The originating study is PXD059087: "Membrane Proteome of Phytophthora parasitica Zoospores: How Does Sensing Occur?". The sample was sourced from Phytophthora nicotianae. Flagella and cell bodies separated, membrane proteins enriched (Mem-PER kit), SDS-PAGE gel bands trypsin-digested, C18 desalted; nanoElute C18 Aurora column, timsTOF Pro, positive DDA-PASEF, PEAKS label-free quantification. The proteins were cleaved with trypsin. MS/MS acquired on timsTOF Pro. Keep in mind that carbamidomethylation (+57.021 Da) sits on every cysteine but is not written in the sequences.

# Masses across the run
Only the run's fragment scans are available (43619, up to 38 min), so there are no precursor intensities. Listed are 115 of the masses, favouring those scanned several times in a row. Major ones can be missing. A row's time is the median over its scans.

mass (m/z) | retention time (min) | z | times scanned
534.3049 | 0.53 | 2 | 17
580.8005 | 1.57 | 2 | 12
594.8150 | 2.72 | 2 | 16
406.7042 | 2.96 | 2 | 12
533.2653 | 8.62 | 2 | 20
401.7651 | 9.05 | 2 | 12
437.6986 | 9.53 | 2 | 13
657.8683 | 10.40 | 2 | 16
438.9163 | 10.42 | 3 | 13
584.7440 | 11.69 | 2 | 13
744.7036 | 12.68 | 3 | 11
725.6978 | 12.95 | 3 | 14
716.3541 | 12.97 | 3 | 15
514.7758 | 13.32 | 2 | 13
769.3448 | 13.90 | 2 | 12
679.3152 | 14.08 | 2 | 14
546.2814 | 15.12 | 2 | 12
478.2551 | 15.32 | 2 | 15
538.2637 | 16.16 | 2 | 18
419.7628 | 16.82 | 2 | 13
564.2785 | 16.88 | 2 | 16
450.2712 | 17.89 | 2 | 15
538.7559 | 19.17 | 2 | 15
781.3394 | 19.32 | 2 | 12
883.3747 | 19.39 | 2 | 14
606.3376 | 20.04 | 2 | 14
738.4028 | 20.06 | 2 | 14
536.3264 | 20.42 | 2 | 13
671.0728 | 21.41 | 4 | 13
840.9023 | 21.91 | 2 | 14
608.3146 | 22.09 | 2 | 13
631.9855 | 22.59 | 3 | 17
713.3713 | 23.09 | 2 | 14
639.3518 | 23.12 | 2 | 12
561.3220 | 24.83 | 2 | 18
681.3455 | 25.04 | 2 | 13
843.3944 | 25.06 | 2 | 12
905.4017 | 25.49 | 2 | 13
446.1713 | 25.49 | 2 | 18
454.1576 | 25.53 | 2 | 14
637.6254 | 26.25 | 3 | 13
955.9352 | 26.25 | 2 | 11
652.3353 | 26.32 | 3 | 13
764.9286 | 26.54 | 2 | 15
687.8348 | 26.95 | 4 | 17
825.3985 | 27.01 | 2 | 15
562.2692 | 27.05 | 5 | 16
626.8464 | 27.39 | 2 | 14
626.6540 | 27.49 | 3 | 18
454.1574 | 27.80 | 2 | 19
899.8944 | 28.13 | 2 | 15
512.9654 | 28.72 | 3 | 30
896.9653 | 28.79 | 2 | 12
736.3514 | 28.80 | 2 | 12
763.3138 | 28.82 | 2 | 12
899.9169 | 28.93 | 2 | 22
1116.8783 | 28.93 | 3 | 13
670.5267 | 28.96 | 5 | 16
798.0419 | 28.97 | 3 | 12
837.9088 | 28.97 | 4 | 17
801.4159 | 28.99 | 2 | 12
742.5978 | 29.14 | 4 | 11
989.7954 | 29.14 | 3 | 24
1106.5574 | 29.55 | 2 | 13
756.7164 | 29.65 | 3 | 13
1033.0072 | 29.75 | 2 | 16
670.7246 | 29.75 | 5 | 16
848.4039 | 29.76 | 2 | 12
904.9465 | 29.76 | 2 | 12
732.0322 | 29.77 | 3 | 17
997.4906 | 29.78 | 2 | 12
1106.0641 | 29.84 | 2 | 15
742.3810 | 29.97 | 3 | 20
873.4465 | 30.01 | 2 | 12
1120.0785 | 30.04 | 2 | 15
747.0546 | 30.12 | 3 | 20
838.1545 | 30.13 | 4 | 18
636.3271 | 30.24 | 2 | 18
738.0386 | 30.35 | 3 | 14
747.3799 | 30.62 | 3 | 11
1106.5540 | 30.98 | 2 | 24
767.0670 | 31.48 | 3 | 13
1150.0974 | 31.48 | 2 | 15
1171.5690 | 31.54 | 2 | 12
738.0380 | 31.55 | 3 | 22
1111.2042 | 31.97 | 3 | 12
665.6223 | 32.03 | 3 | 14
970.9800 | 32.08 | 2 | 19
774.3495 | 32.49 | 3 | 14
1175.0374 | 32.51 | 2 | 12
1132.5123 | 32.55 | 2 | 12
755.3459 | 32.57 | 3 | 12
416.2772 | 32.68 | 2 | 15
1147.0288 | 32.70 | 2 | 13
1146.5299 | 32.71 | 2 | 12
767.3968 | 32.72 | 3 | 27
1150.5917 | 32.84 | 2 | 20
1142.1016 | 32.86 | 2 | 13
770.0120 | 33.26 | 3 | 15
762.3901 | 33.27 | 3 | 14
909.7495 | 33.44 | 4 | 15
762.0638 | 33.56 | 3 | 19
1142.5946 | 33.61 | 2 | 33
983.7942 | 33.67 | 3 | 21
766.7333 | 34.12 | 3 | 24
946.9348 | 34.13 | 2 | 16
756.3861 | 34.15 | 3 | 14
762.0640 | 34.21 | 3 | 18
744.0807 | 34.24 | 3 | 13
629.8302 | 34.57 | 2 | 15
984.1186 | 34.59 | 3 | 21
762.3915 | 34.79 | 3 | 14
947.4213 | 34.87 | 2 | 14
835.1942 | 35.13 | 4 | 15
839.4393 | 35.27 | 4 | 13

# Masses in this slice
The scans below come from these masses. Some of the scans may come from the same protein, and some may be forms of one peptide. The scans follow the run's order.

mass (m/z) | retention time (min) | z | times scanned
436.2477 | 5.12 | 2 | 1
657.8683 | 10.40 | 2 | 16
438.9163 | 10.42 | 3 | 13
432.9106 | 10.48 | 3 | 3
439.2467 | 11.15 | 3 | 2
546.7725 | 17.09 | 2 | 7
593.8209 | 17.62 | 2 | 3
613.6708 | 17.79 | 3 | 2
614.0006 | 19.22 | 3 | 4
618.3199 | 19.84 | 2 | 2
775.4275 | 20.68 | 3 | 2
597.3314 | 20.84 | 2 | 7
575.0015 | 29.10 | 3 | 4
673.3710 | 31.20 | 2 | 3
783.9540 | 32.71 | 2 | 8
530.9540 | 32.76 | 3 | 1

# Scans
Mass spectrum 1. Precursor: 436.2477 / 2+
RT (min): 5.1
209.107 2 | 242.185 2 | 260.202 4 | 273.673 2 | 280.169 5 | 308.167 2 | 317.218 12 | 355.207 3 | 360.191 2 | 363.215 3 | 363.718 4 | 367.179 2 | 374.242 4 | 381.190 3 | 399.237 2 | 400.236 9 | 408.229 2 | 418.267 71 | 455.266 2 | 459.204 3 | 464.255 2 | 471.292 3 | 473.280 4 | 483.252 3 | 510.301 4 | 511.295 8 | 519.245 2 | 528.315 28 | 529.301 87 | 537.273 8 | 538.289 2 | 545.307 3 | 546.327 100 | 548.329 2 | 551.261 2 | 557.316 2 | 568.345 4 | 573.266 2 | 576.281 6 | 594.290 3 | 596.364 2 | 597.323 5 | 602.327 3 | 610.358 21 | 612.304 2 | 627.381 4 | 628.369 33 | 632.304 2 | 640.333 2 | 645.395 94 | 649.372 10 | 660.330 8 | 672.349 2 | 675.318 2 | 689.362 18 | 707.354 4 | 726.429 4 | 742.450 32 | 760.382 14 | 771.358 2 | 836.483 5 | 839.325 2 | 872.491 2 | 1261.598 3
Hits: {"EPVQTGLK": 0.99}
Source protein: ATP synthase subunit alpha (atp1, A0A222AK68)
Interpreted peaks: y2 260.20 | y3 317.22 | y4 418.27 | y5 546.33 | y6 645.40 | y7 742.45 | b6 612.30 | y2-H2O 242.19 | y5-H2O 528.32 | y5-NH3 529.30 | y6-H2O 627.38 | y6-NH3 628.37 | y7-NH3 2+ 363.22 | b5-H2O 537.27 | b6-H2O 594.29

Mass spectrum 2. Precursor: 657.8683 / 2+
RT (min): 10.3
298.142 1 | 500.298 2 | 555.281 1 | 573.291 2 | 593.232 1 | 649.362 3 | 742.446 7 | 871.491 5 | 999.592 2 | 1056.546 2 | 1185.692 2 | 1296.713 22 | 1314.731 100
Hits: {"ESVKEPVQTGLK": 0.90}
Source protein: ATP synthase subunit alpha (atp1, A0A222AK68)
Interpreted peaks: y7 742.45 | y8 871.49 | y9 999.59 | y9 2+ 500.30 | y11 1185.69 | b5 573.29 | b3-H2O 298.14 | b5-H2O 555.28 | precursor-NH3 2+ 649.36 | precursor 1314.73

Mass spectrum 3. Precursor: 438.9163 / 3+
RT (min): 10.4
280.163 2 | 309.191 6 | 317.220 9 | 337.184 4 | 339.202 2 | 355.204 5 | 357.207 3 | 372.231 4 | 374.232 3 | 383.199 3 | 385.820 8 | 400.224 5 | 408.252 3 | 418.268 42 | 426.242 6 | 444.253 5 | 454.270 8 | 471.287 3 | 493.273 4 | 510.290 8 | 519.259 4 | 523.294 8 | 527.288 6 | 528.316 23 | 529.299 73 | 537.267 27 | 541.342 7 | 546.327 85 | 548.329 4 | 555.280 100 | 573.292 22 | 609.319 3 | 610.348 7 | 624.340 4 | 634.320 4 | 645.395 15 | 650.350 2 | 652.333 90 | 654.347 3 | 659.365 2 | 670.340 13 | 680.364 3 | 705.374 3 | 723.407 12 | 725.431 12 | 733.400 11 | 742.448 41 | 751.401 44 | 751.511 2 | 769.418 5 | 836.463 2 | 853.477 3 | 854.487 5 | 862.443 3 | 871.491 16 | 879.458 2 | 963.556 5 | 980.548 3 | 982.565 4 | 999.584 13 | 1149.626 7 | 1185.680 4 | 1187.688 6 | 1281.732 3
Same neutral mass as scan 2, in a different charge state and at about the same time. The peaks in common include scan 2's b5, y7, y8, y9 and y11.
Hits: {"ESVKEPVQTGLK": 0.99}
Source protein: ATP synthase subunit alpha (atp1, A0A222AK68)
Interpreted peaks: y3 317.22 | y4 418.27 | y5 546.33 | y6 645.40 | y7 742.45 | y8 871.49 | y9 999.58 | y11 1185.68 | b4 444.25 | b5 573.29 | b6 670.34 | b7 769.42 | y5-H2O 528.32 | y5-NH3 529.30 | y7-NH3 725.43 | y8-H2O 853.48 | y9-NH3 982.57 | b4-H2O 426.24 | b5-H2O 555.28 | b6-H2O 652.33 | b7-H2O 751.40 | b8-H2O 879.46 | internal VKEP 454.27

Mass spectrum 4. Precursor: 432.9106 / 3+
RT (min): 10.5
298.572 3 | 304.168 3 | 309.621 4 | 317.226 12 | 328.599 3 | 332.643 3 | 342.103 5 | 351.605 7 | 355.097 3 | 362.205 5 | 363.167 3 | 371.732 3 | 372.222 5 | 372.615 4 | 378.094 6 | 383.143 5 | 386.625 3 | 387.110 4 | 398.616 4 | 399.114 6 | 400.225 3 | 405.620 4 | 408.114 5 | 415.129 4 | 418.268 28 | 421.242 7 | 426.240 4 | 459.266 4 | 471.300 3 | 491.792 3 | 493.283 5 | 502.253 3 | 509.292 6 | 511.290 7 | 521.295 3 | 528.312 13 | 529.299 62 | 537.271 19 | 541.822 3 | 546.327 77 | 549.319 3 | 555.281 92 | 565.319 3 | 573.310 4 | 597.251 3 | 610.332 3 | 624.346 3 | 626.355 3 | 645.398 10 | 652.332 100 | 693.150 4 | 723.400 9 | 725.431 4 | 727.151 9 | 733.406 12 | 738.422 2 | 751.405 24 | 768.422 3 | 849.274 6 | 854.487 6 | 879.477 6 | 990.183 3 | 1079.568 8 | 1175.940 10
Hits: {"ESVKE[Dehydrated]PVQTGLK": 0.15, "ES[Dehydrated]VKEPVQTGLK": 0.10, "E[Dehydrated]SVKEPVQTGLK": 0.10}
Source protein: ATP synthase subunit alpha (atp1, A0A222AK68), if the peptide is right
Interpreted peaks (top candidate): y4 418.27 | y5 546.33 | y6 645.40 | y7 2+ 371.73 | b5 555.28 | b6 652.33 | b7 751.41 | y5-H2O 528.31 | y5-NH3 529.30 | y7-NH3 725.43 | b4-H2O 426.24 | b5-H2O 537.27 | internal QTGL 400.23

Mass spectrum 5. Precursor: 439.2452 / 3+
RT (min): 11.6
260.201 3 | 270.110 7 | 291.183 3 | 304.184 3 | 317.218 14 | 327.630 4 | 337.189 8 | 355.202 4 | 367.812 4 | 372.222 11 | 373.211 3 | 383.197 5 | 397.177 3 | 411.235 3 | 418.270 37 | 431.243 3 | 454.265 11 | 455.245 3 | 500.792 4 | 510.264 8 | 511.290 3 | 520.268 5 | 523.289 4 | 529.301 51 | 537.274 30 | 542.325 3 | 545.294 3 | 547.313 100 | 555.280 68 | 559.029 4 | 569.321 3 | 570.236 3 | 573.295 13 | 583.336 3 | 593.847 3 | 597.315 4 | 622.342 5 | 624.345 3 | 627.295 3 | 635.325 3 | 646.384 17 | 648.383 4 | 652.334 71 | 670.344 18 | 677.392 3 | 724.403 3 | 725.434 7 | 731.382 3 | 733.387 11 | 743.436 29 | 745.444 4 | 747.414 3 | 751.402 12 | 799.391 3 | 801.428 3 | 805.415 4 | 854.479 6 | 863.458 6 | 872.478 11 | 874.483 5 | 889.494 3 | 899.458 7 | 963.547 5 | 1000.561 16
Against scan 3, the neutral mass is about 0.99 Da heavier. Shared peaks include scan 3's b5, b6, y3 and y4. Moved by the same mass: scan 3's y5 to 547.31, y6 to 646.38, y7 to 743.44, y8 to 872.48, y9 to 1000.56.
Hits: {"ESVKEPVQ[Deamidated]TGLK": 0.99}
Source protein: ATP synthase subunit alpha (atp1, A0A222AK68)
Interpreted peaks: y2 260.20 | y3 317.22 | y4 418.27 | y5 547.31 | y6 646.38 | y7 743.44 | y7 2+ 372.22 | y8 872.48 | y9 1000.56 | y9 2+ 500.79 | y11 2+ 593.85 | b5 573.30 | b6 670.34 | y5-H2O 529.30 | y7-H2O 725.43 | y8-H2O 854.48 | b5-H2O 555.28 | b6-H2O 652.33 | b7-H2O 751.40 | a5 545.29 | internal KEP-H2O 337.19 | internal KEP 355.20

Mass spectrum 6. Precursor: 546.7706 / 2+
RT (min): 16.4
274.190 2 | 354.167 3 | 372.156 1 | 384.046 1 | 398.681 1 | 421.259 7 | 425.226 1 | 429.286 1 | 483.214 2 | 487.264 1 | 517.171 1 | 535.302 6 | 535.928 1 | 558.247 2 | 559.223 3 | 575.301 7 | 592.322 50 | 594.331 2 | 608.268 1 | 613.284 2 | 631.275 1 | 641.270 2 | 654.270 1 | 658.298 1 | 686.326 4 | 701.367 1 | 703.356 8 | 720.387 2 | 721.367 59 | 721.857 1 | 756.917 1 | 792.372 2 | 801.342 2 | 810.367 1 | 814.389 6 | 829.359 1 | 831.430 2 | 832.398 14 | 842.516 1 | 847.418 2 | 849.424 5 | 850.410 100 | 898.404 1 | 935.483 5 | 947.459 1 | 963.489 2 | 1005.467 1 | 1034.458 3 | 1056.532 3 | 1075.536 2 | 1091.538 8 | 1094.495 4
Hits: {"EIQ[Deamidated]EGNFVR": 0.98}
Source protein: ATP synthase subunit alpha (atp1, A0A222AK68)
Interpreted peaks: y2 274.19 | y3 421.26 | y4 535.30 | y5 592.32 | y6 721.37 | y7 850.41 | y8 963.49 | b5 558.25 | y5-NH3 575.30 | y6-H2O 703.36 | y7-H2O 832.40 | b3-H2O 354.17 | b4-H2O 483.21 | b6-H2O 654.27 | b7-H2O 801.34

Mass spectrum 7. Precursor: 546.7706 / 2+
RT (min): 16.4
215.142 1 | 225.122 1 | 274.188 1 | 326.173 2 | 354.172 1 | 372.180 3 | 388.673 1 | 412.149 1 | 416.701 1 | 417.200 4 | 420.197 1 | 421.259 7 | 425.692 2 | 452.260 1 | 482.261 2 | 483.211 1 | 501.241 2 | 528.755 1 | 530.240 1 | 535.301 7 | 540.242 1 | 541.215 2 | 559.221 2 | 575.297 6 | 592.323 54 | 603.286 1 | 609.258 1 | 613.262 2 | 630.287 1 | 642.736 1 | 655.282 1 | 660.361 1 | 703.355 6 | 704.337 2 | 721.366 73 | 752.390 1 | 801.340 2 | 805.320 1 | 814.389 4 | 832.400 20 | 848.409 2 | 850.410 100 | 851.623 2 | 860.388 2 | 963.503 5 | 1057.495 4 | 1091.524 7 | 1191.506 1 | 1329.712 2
Same precursor as scan 6 and at about the same time. Recurring here: scan 6's y2, y3, y4, y5, y6, y7 and y8.
Hits: {"EIQ[Deamidated]EGNFVR": 0.99}
Source protein: ATP synthase subunit alpha (atp1, A0A222AK68)
Interpreted peaks: y2 274.19 | y3 421.26 | y4 535.30 | y5 592.32 | y6 721.37 | y7 850.41 | y8 963.50 | b3 372.18 | y5-NH3 575.30 | y6-H2O 703.36 | y6-NH3 704.34 | y7-H2O 832.40 | y7-H2O 2+ 416.70 | y7-NH3 2+ 417.20 | b2-H2O 225.12 | b3-H2O 354.17 | b4-H2O 483.21 | b5-NH3 541.22 | b7-H2O 801.34 | a2 215.14

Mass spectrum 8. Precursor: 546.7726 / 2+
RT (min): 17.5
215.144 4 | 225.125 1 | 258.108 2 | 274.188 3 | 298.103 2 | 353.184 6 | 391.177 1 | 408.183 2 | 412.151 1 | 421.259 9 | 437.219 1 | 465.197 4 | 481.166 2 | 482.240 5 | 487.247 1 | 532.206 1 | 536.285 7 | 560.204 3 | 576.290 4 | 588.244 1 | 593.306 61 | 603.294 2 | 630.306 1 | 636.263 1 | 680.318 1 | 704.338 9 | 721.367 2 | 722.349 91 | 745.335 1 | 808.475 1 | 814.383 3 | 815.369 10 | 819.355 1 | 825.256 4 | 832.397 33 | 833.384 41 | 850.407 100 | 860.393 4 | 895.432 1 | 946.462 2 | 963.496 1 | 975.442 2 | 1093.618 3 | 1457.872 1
The same precursor as scan 6. A modification may sit on another residue here, which would move the fragments between the two sites. The peaks in common include that scan's y2, y3, y7 and y8.
Hits: {"EIQEGN[Deamidated]FVR": 0.99}
Source protein: ATP synthase subunit alpha (atp1, A0A222AK68)
Interpreted peaks: y2 274.19 | y3 421.26 | y4 536.29 | y5 593.31 | y6 722.35 | y7 850.41 | y8 963.50 | b7 819.36 | y6-H2O 704.34 | y7-H2O 832.40 | y7-NH3 833.38 | y8-NH3 946.46 | b2-H2O 225.13 | b3-H2O 353.18 | internal QE 258.11

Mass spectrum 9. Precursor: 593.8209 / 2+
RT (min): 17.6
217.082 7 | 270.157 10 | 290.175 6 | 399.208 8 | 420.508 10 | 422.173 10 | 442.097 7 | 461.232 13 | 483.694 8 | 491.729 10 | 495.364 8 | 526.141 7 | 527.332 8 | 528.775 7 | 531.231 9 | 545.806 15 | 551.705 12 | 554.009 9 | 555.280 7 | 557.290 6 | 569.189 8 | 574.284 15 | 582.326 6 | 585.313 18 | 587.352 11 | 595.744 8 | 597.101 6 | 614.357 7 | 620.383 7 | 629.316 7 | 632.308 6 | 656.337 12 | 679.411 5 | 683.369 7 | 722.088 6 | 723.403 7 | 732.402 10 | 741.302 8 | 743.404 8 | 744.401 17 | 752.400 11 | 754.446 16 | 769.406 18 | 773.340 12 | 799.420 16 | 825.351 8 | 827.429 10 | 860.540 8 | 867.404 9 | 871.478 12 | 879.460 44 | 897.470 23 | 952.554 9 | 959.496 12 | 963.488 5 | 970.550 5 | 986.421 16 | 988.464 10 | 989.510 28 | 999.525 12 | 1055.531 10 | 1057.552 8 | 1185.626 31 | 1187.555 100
Against scan 2, the neutral mass is about 128.09 Da lighter. Shifted by that mass: that scan's y7 to 614.36 (y6 here), y8 to 743.40 (y7 here), y9 to 871.48 (y8 here).
Hits: {"ESVKEPVQTGL": 0.99}
Source protein: ATP synthase subunit alpha (atp1, A0A222AK68)
Interpreted peaks: y3 290.18 | y6 614.36 | y7 743.40 | y8 871.48 | y9 970.55 | b2 217.08 | b7 769.41 | b8 897.47 | b10 1055.53 | y9-H2O 952.55 | b5-H2O 555.28 | b8-H2O 879.46 | precursor-NH3 2+ 585.31

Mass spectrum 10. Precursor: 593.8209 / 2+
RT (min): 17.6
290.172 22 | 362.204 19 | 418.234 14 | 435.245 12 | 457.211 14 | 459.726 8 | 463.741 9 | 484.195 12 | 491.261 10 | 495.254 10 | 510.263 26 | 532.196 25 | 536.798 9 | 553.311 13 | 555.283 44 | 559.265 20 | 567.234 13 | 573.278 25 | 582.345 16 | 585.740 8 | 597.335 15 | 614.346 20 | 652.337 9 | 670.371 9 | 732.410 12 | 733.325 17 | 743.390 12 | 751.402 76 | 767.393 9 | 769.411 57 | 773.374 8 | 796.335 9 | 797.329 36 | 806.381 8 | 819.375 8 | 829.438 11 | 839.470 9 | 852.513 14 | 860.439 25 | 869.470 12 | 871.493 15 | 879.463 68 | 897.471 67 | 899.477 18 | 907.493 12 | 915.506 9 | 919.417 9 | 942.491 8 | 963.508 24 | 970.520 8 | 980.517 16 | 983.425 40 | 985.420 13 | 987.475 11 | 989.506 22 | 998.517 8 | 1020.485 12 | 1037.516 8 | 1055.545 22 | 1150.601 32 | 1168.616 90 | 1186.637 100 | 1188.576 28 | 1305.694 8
The same precursor as scan 9 and at about the same time. The peaks in common include that scan's b7, b8, b10, y3, y6, y7 and y8.
Hits: {"ESVKEPVQTGL": 0.99}
Source protein: ATP synthase subunit alpha (atp1, A0A222AK68)
Interpreted peaks: y3 290.17 | y4 418.23 | y6 614.35 | y7 743.39 | y8 871.49 | b5 573.28 | b7 769.41 | b8 897.47 | b9 998.52 | b10 1055.55 | y6-NH3 597.34 | b5-H2O 555.28 | b6-H2O 652.34 | b7-H2O 751.40 | b8-H2O 879.46 | b9-H2O 980.52 | b10-H2O 1037.52 | a8 869.47 | a9 970.52 | precursor 1186.64

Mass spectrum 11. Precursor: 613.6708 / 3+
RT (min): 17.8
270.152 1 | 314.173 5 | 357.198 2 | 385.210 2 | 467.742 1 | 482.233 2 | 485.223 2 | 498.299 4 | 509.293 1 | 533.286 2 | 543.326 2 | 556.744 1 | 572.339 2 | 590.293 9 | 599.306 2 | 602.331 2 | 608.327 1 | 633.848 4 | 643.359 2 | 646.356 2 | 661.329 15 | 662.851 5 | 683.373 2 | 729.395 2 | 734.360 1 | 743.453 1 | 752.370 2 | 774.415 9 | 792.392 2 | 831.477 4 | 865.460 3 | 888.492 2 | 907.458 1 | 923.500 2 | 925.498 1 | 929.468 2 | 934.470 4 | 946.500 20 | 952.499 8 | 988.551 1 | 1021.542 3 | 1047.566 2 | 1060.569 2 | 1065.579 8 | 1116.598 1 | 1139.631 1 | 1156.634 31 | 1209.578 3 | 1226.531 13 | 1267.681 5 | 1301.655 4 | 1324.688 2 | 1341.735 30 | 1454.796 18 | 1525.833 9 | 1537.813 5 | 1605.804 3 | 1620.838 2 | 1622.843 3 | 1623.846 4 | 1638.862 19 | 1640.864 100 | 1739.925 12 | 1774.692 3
Hits: {"VVDALGQPIDGKGQINSK": 0.99}
Source protein: ATP synthase subunit alpha (atp1, A0A222AK68)
Interpreted peaks: y6 646.36 | y8 831.48 | y9 946.50 | y11 1156.63 | y13 1341.74 | y14 1454.80 | y15 1525.83 | y16 1640.86 | y17 1739.93 | b3 314.17 | b4 385.21 | b5 498.30 | b7 683.37 | y9-NH3 929.47 | y12-NH3 1267.68 | y12-H2O 2+ 633.85 | y13-NH3 1324.69 | y13-NH3 2+ 662.85 | y16-H2O 1622.84 | y16-NH3 1623.85 | b11-H2O 1047.57

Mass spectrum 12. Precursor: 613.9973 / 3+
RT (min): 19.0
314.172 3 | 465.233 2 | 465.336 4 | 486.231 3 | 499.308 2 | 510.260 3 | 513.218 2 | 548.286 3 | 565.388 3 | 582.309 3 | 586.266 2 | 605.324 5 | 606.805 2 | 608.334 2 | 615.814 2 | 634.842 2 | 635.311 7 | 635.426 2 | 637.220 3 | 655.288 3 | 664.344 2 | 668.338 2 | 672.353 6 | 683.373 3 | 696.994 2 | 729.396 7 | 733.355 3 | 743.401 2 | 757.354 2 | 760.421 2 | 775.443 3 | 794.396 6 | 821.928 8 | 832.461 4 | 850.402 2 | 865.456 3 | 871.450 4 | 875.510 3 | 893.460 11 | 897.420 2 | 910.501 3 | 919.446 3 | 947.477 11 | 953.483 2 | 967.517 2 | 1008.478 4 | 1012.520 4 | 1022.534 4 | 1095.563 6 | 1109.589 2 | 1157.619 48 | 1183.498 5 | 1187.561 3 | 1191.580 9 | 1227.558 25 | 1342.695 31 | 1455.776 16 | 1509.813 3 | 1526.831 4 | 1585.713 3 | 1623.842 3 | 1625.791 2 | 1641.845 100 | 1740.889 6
Hits: {"VVDALGQPIDGKGQ[Deamidated]INSK": 0.45, "VVDALGQPIDGKGQIN[Deamidated]SK": 0.40}
Source protein: ATP synthase subunit alpha (atp1, A0A222AK68)
Interpreted peaks (top candidate): y7 775.44 | y8 832.46 | y9 947.48 | y11 1157.62 | y13 1342.70 | y14 1455.78 | y15 1526.83 | y16 1641.85 | y17 1740.89 | b3 314.17 | b7 683.37 | y9-H2O 2+ 465.23 | y15-NH3 1509.81 | y16-H2O 1623.84 | b9-H2O 875.51 | precursor-NH3 3+ 608.33

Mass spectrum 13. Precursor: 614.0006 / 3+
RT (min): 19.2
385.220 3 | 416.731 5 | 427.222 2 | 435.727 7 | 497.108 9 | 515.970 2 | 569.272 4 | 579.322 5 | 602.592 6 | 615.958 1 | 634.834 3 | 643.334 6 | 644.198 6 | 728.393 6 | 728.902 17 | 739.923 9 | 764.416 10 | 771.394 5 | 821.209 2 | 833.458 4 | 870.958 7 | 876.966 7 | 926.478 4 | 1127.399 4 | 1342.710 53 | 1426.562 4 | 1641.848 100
Hits: {"VVDALGQPIDGKGQ[Deamidated]INSK": 0.40, "VVDALGQPIDGKGQIN[Deamidated]SK": 0.40}
Source protein: ATP synthase subunit alpha (atp1, A0A222AK68)
Interpreted peaks (top candidate): y8 2+ 416.73 | y11 2+ 579.32 | y12 2+ 643.33 | y13 1342.71 | y14 2+ 728.39 | y16 1641.85 | y17 2+ 870.96 | y12-NH3 2+ 634.83

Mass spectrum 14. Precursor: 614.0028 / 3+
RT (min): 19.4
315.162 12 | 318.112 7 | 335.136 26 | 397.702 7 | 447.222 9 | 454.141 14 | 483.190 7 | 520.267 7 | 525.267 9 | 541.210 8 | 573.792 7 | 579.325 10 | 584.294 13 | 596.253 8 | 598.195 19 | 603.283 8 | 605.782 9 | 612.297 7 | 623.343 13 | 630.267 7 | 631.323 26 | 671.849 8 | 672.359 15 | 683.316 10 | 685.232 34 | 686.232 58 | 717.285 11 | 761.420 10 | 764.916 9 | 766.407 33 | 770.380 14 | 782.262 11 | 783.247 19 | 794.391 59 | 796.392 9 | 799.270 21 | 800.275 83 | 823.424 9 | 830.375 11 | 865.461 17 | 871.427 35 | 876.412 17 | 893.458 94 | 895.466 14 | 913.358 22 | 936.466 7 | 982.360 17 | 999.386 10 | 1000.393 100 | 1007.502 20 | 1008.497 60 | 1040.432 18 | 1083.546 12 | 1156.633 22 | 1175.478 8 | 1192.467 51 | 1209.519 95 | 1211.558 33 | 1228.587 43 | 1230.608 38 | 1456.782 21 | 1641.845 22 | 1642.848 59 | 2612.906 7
Hits: {"VVDALGQ[Deamidated]PIDGKGQINSK": 0.30}
Source protein: ATP synthase subunit alpha (atp1, A0A222AK68), if the peptide is right
Interpreted peaks: y11 1156.63 | y13 2+ 671.85 | y16 1641.85 | y6-NH3 2+ 315.16

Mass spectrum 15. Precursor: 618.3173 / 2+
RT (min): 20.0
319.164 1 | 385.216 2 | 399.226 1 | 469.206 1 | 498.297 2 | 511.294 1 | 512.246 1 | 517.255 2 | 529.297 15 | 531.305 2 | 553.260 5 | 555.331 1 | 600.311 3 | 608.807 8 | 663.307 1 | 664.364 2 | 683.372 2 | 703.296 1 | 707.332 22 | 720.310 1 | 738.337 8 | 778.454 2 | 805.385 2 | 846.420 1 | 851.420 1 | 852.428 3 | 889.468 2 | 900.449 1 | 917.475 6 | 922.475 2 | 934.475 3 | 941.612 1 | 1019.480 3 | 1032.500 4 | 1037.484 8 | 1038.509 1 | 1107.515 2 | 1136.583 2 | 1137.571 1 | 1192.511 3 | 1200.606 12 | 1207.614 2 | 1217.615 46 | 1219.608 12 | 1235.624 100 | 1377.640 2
Hits: no reliable match

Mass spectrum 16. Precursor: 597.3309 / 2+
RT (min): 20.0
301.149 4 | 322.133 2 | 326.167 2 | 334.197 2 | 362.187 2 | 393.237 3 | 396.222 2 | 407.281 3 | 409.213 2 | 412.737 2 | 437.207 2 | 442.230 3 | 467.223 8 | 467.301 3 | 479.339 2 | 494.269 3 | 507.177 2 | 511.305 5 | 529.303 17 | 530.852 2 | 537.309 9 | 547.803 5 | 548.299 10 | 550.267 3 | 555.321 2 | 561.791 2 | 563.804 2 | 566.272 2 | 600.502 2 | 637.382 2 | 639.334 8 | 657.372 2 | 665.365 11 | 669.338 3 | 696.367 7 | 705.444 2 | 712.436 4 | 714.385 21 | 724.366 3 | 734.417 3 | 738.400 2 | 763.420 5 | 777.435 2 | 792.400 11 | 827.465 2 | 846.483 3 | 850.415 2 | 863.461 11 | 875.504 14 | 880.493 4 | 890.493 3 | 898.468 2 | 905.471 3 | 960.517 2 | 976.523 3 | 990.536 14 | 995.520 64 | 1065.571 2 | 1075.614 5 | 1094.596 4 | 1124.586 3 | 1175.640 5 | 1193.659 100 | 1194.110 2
Hits: {"VVD[Dehydrated]ALGQPIDGK": 0.65}
Source protein: ATP synthase subunit alpha (atp1, A0A222AK68), if the peptide is right
Interpreted peaks: y5 529.30 | y6 657.37 | y7 714.39 | y8 827.47 | y10 995.52 | y11 1094.60 | y11 2+ 547.80 | b6 537.31 | b7 665.37 | b9 875.50 | b10 990.54 | y3-H2O 301.15 | y7-H2O 696.37 | y9-H2O 880.49 | precursor 1193.66

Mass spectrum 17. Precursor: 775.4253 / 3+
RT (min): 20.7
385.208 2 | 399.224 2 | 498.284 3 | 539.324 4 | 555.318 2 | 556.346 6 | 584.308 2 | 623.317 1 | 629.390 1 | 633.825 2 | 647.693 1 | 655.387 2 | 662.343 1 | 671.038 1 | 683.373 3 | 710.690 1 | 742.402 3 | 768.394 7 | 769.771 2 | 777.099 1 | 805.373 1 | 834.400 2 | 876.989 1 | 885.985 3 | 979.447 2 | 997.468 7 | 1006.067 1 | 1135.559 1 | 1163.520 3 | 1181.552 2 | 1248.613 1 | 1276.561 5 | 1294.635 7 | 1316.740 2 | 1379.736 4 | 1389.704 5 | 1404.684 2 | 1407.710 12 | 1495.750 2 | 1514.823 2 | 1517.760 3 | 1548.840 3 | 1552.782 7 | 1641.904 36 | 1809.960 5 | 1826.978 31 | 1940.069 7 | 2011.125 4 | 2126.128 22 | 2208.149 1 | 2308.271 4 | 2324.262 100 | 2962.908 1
Against scan 11, this peptide measures about 485.26 Da heavier. The peaks in common include scan 11's b4 and b7. Moved by the same mass: that scan's y8 to 1316.74 (y12 here), y11 to 1641.90 (y15 here), y13 to 1826.98 (y17 here), y14 to 1940.07 (y18 here), y15 to 2011.13 (y19 here).
Hits: {"VVDALGQPIDGKGQINSKLESR": 0.90}
Source protein: ATP synthase subunit alpha (atp1, A0A222AK68)
Interpreted peaks: y12 1316.74 | y15 1641.90 | y17 1826.98 | y18 1940.07 | y19 2011.13 | y19 2+ 1006.07 | y19 3+ 671.04 | y20 2126.13 | y21 3+ 742.40 | b4 385.21 | b6 555.32 | b7 683.37 | y17-NH3 1809.96 | y21-NH3 2208.15 | precursor 2324.26 | internal VDAL 399.22

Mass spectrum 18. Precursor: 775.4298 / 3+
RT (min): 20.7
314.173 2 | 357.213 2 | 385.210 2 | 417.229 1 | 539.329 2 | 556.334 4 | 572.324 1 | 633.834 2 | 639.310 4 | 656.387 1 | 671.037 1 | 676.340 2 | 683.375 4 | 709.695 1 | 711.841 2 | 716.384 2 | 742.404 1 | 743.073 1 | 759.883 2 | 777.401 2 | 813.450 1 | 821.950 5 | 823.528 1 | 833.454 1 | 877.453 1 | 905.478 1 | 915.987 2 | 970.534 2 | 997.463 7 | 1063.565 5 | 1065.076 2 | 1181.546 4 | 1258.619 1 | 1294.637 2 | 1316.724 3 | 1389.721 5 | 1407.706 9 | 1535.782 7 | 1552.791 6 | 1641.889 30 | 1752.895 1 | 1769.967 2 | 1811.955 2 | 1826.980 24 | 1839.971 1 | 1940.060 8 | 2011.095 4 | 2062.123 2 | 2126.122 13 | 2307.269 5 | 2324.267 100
Same precursor as scan 17 and at about the same time. Recurring here: scan 17's y12, y15, y17, y18, y19, y19 3+, y20 and y21 3+.
Hits: {"VVDALGQPIDGKGQINSKLESR": 0.90}
Source protein: ATP synthase subunit alpha (atp1, A0A222AK68)
Interpreted peaks: y7 833.45 | y7 2+ 417.23 | y12 1316.72 | y13 2+ 716.38 | y15 1641.89 | y16 1769.97 | y17 1826.98 | y18 1940.06 | y18 2+ 970.53 | y19 2011.10 | y19 3+ 671.04 | y20 2126.12 | y20 2+ 1063.57 | y21 3+ 742.40 | b3 314.17 | b4 385.21 | b7 683.38 | y17-NH3 2+ 905.48 | a4 357.21 | precursor 2324.27

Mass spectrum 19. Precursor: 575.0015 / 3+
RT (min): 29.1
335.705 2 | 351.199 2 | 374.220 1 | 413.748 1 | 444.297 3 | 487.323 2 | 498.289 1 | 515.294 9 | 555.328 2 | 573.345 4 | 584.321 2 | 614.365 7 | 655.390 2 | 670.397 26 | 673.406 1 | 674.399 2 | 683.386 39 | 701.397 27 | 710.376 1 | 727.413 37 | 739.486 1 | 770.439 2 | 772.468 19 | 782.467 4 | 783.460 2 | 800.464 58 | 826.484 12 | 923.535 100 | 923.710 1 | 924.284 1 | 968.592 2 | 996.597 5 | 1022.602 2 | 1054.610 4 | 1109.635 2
Hits: {"RTGSIVSVPVGPEVLGR": 0.99}
Source protein: ATP synthase subunit alpha (atp1, A0A222AK68)
Interpreted peaks: y4 444.30 | y5 573.35 | y6 670.40 | y7 727.41 | y8 826.48 | y8 2+ 413.75 | y9 923.54 | y10 1022.60 | y11 1109.64 | y11 2+ 555.33 | b5 515.29 | b6 614.37 | b7 701.40 | b7 2+ 351.20 | b8 800.46 | b10 996.60 | y7-NH3 710.38 | b7-H2O 683.39 | b8-H2O 782.47 | a7 673.41 | a8 772.47 | a10 968.59

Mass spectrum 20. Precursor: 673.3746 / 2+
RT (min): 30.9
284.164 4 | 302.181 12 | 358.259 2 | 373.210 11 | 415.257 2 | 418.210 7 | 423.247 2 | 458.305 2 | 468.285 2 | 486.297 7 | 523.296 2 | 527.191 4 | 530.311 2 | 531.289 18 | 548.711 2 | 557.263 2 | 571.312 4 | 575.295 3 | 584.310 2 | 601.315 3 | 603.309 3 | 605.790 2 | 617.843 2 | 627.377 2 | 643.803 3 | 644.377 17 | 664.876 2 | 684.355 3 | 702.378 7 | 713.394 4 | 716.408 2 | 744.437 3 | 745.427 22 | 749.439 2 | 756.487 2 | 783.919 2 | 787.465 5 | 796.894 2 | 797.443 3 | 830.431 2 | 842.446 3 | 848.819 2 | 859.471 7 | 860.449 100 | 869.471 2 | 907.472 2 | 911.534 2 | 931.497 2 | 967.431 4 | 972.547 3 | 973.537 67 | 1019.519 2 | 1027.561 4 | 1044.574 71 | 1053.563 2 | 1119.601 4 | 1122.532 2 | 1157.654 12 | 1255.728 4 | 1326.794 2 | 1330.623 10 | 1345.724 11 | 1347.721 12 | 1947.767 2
Hits: {"TSIAIDTIINQ[Deamidated]R": 0.75, "TSIAIDTIIN[Deamidated]QR": 0.20}
Source protein: ATP synthase subunit alpha (atp1, A0A222AK68)
Interpreted peaks (top candidate): y3 418.21 | y4 531.29 | y5 644.38 | y6 745.43 | y7 860.45 | y8 973.54 | y9 1044.57 | y10 1157.65 | b4 373.21 | b5 486.30 | b6 601.32 | b7 702.38 | y7-H2O 842.45 | y9-NH3 1027.56 | b3-H2O 284.16 | b5-H2O 468.29 | b7-H2O 684.36 | b8-H2O 797.44

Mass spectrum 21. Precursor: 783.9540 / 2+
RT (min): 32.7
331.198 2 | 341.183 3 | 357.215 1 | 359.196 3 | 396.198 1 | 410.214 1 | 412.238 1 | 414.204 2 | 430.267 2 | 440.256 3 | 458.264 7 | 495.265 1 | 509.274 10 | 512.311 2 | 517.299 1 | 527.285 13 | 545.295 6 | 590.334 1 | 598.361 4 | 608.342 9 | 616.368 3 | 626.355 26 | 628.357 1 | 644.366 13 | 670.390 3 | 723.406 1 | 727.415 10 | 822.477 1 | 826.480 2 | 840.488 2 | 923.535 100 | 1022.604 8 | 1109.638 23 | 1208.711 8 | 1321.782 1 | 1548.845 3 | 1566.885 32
Compared with scan 19, the neutral mass is about 156.09 Da lighter. Recurring here: that scan's y6, y7, y8, y9, y10 and y11. Moved by the same mass: scan 19's b5 to 359.20 (b4 here), b6 to 458.26 (b5 here), b7 to 545.30 (b6 here), b8 to 644.37 (b7 here), b10 to 840.49 (b9 here).
Hits: {"TGSIVSVPVGPEVLGR": 0.99}
Source protein: ATP synthase subunit alpha (atp1, A0A222AK68)
Interpreted peaks: y6 670.39 | y7 727.42 | y8 826.48 | y9 923.54 | y10 1022.60 | y11 1109.64 | y12 1208.71 | y13 1321.78 | b4 359.20 | b5 458.26 | b6 545.30 | b7 644.37 | b9 840.49 | b4-H2O 341.18 | b5-H2O 440.26 | b6-H2O 527.29 | b7-H2O 626.36 | b8-H2O 723.41 | b9-H2O 822.48 | a4 331.20 | a5 430.27 | a6 517.30 | a7 616.37 | precursor 1566.89 | internal GSIV 357.22

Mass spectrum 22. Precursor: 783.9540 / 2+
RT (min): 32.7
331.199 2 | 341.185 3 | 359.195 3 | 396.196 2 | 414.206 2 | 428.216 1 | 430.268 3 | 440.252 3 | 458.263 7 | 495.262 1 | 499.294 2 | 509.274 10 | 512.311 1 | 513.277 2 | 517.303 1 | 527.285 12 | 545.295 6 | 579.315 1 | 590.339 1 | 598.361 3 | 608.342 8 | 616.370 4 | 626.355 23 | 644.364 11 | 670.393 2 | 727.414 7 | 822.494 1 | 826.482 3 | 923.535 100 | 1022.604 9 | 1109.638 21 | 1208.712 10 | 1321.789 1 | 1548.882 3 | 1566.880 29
The same precursor as scan 21 and at about the same time. Shared peaks include that scan's y6, y7, y8, y9, y10, y11, y12 and y13.
Hits: {"TGSIVSVPVGPEVLGR": 0.99}
Source protein: ATP synthase subunit alpha (atp1, A0A222AK68)
Interpreted peaks: y6 670.39 | y7 727.41 | y8 826.48 | y9 923.54 | y10 1022.60 | y11 1109.64 | y12 1208.71 | y13 1321.79 | b4 359.20 | b5 458.26 | b6 545.30 | b7 644.36 | b4-H2O 341.19 | b5-H2O 440.25 | b6-H2O 527.29 | b7-H2O 626.36 | a4 331.20 | a5 430.27 | a6 517.30 | a7 616.37 | internal PVGPEV 579.32

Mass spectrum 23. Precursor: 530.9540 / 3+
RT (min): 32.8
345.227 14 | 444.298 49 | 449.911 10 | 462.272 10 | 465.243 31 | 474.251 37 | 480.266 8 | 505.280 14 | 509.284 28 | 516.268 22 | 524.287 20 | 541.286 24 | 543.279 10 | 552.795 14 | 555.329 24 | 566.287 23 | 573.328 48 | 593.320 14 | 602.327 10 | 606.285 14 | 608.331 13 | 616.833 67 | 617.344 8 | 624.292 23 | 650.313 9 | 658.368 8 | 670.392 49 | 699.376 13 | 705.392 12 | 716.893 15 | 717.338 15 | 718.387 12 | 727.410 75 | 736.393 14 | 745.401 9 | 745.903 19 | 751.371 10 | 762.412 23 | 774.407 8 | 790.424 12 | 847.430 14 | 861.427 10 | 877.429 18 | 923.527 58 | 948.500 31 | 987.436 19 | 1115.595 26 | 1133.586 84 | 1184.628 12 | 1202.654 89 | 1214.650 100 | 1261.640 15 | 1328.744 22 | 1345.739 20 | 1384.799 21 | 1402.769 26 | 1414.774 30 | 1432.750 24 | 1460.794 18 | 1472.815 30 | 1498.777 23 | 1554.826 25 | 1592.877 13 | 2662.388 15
Hits: not identified

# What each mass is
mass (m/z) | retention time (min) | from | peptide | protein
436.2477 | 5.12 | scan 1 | EPVQTGLK | atp1
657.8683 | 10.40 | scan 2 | ESVKEPVQTGLK | atp1
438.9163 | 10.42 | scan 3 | ESVKEPVQTGLK | atp1
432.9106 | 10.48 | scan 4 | ESVKE[Dehydrated]PVQTGLK (only a guess) | atp1, if the peptide is right
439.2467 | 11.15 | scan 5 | ESVKEPVQ[Deamidated]TGLK | atp1
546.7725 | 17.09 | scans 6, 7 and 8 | EIQ[Deamidated]EGNFVR | atp1
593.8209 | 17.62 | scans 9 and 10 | ESVKEPVQTGL | atp1
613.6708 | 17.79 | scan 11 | VVDALGQPIDGKGQINSK | atp1
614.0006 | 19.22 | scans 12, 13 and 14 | VVDALGQPIDGKGQ[Deamidated]INSK (site uncertain) | atp1
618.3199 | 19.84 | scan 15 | unlabelled | -
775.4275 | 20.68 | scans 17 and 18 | VVDALGQPIDGKGQINSKLESR | atp1
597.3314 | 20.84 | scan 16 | VVD[Dehydrated]ALGQPIDGK (uncertain) | atp1, if the peptide is right
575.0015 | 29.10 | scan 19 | RTGSIVSVPVGPEVLGR | atp1
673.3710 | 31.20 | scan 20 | TSIAIDTIINQ[Deamidated]R (site uncertain) | atp1
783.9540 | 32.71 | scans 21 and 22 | TGSIVSVPVGPEVLGR | atp1
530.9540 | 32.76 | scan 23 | unlabelled | -

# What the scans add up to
- Scans 1, 2, 3, 5, 6, 7, 8, 9, 10, 11, 12, 13, 17, 18, 19, 20, 21 and 22: 9 peptides of ATP synthase subunit alpha (atp1, A0A222AK68). These scans cover residues 79-126, 138-149 and 174-185 of its 509 residues. Scans 4, 14 and 16 may belong here too.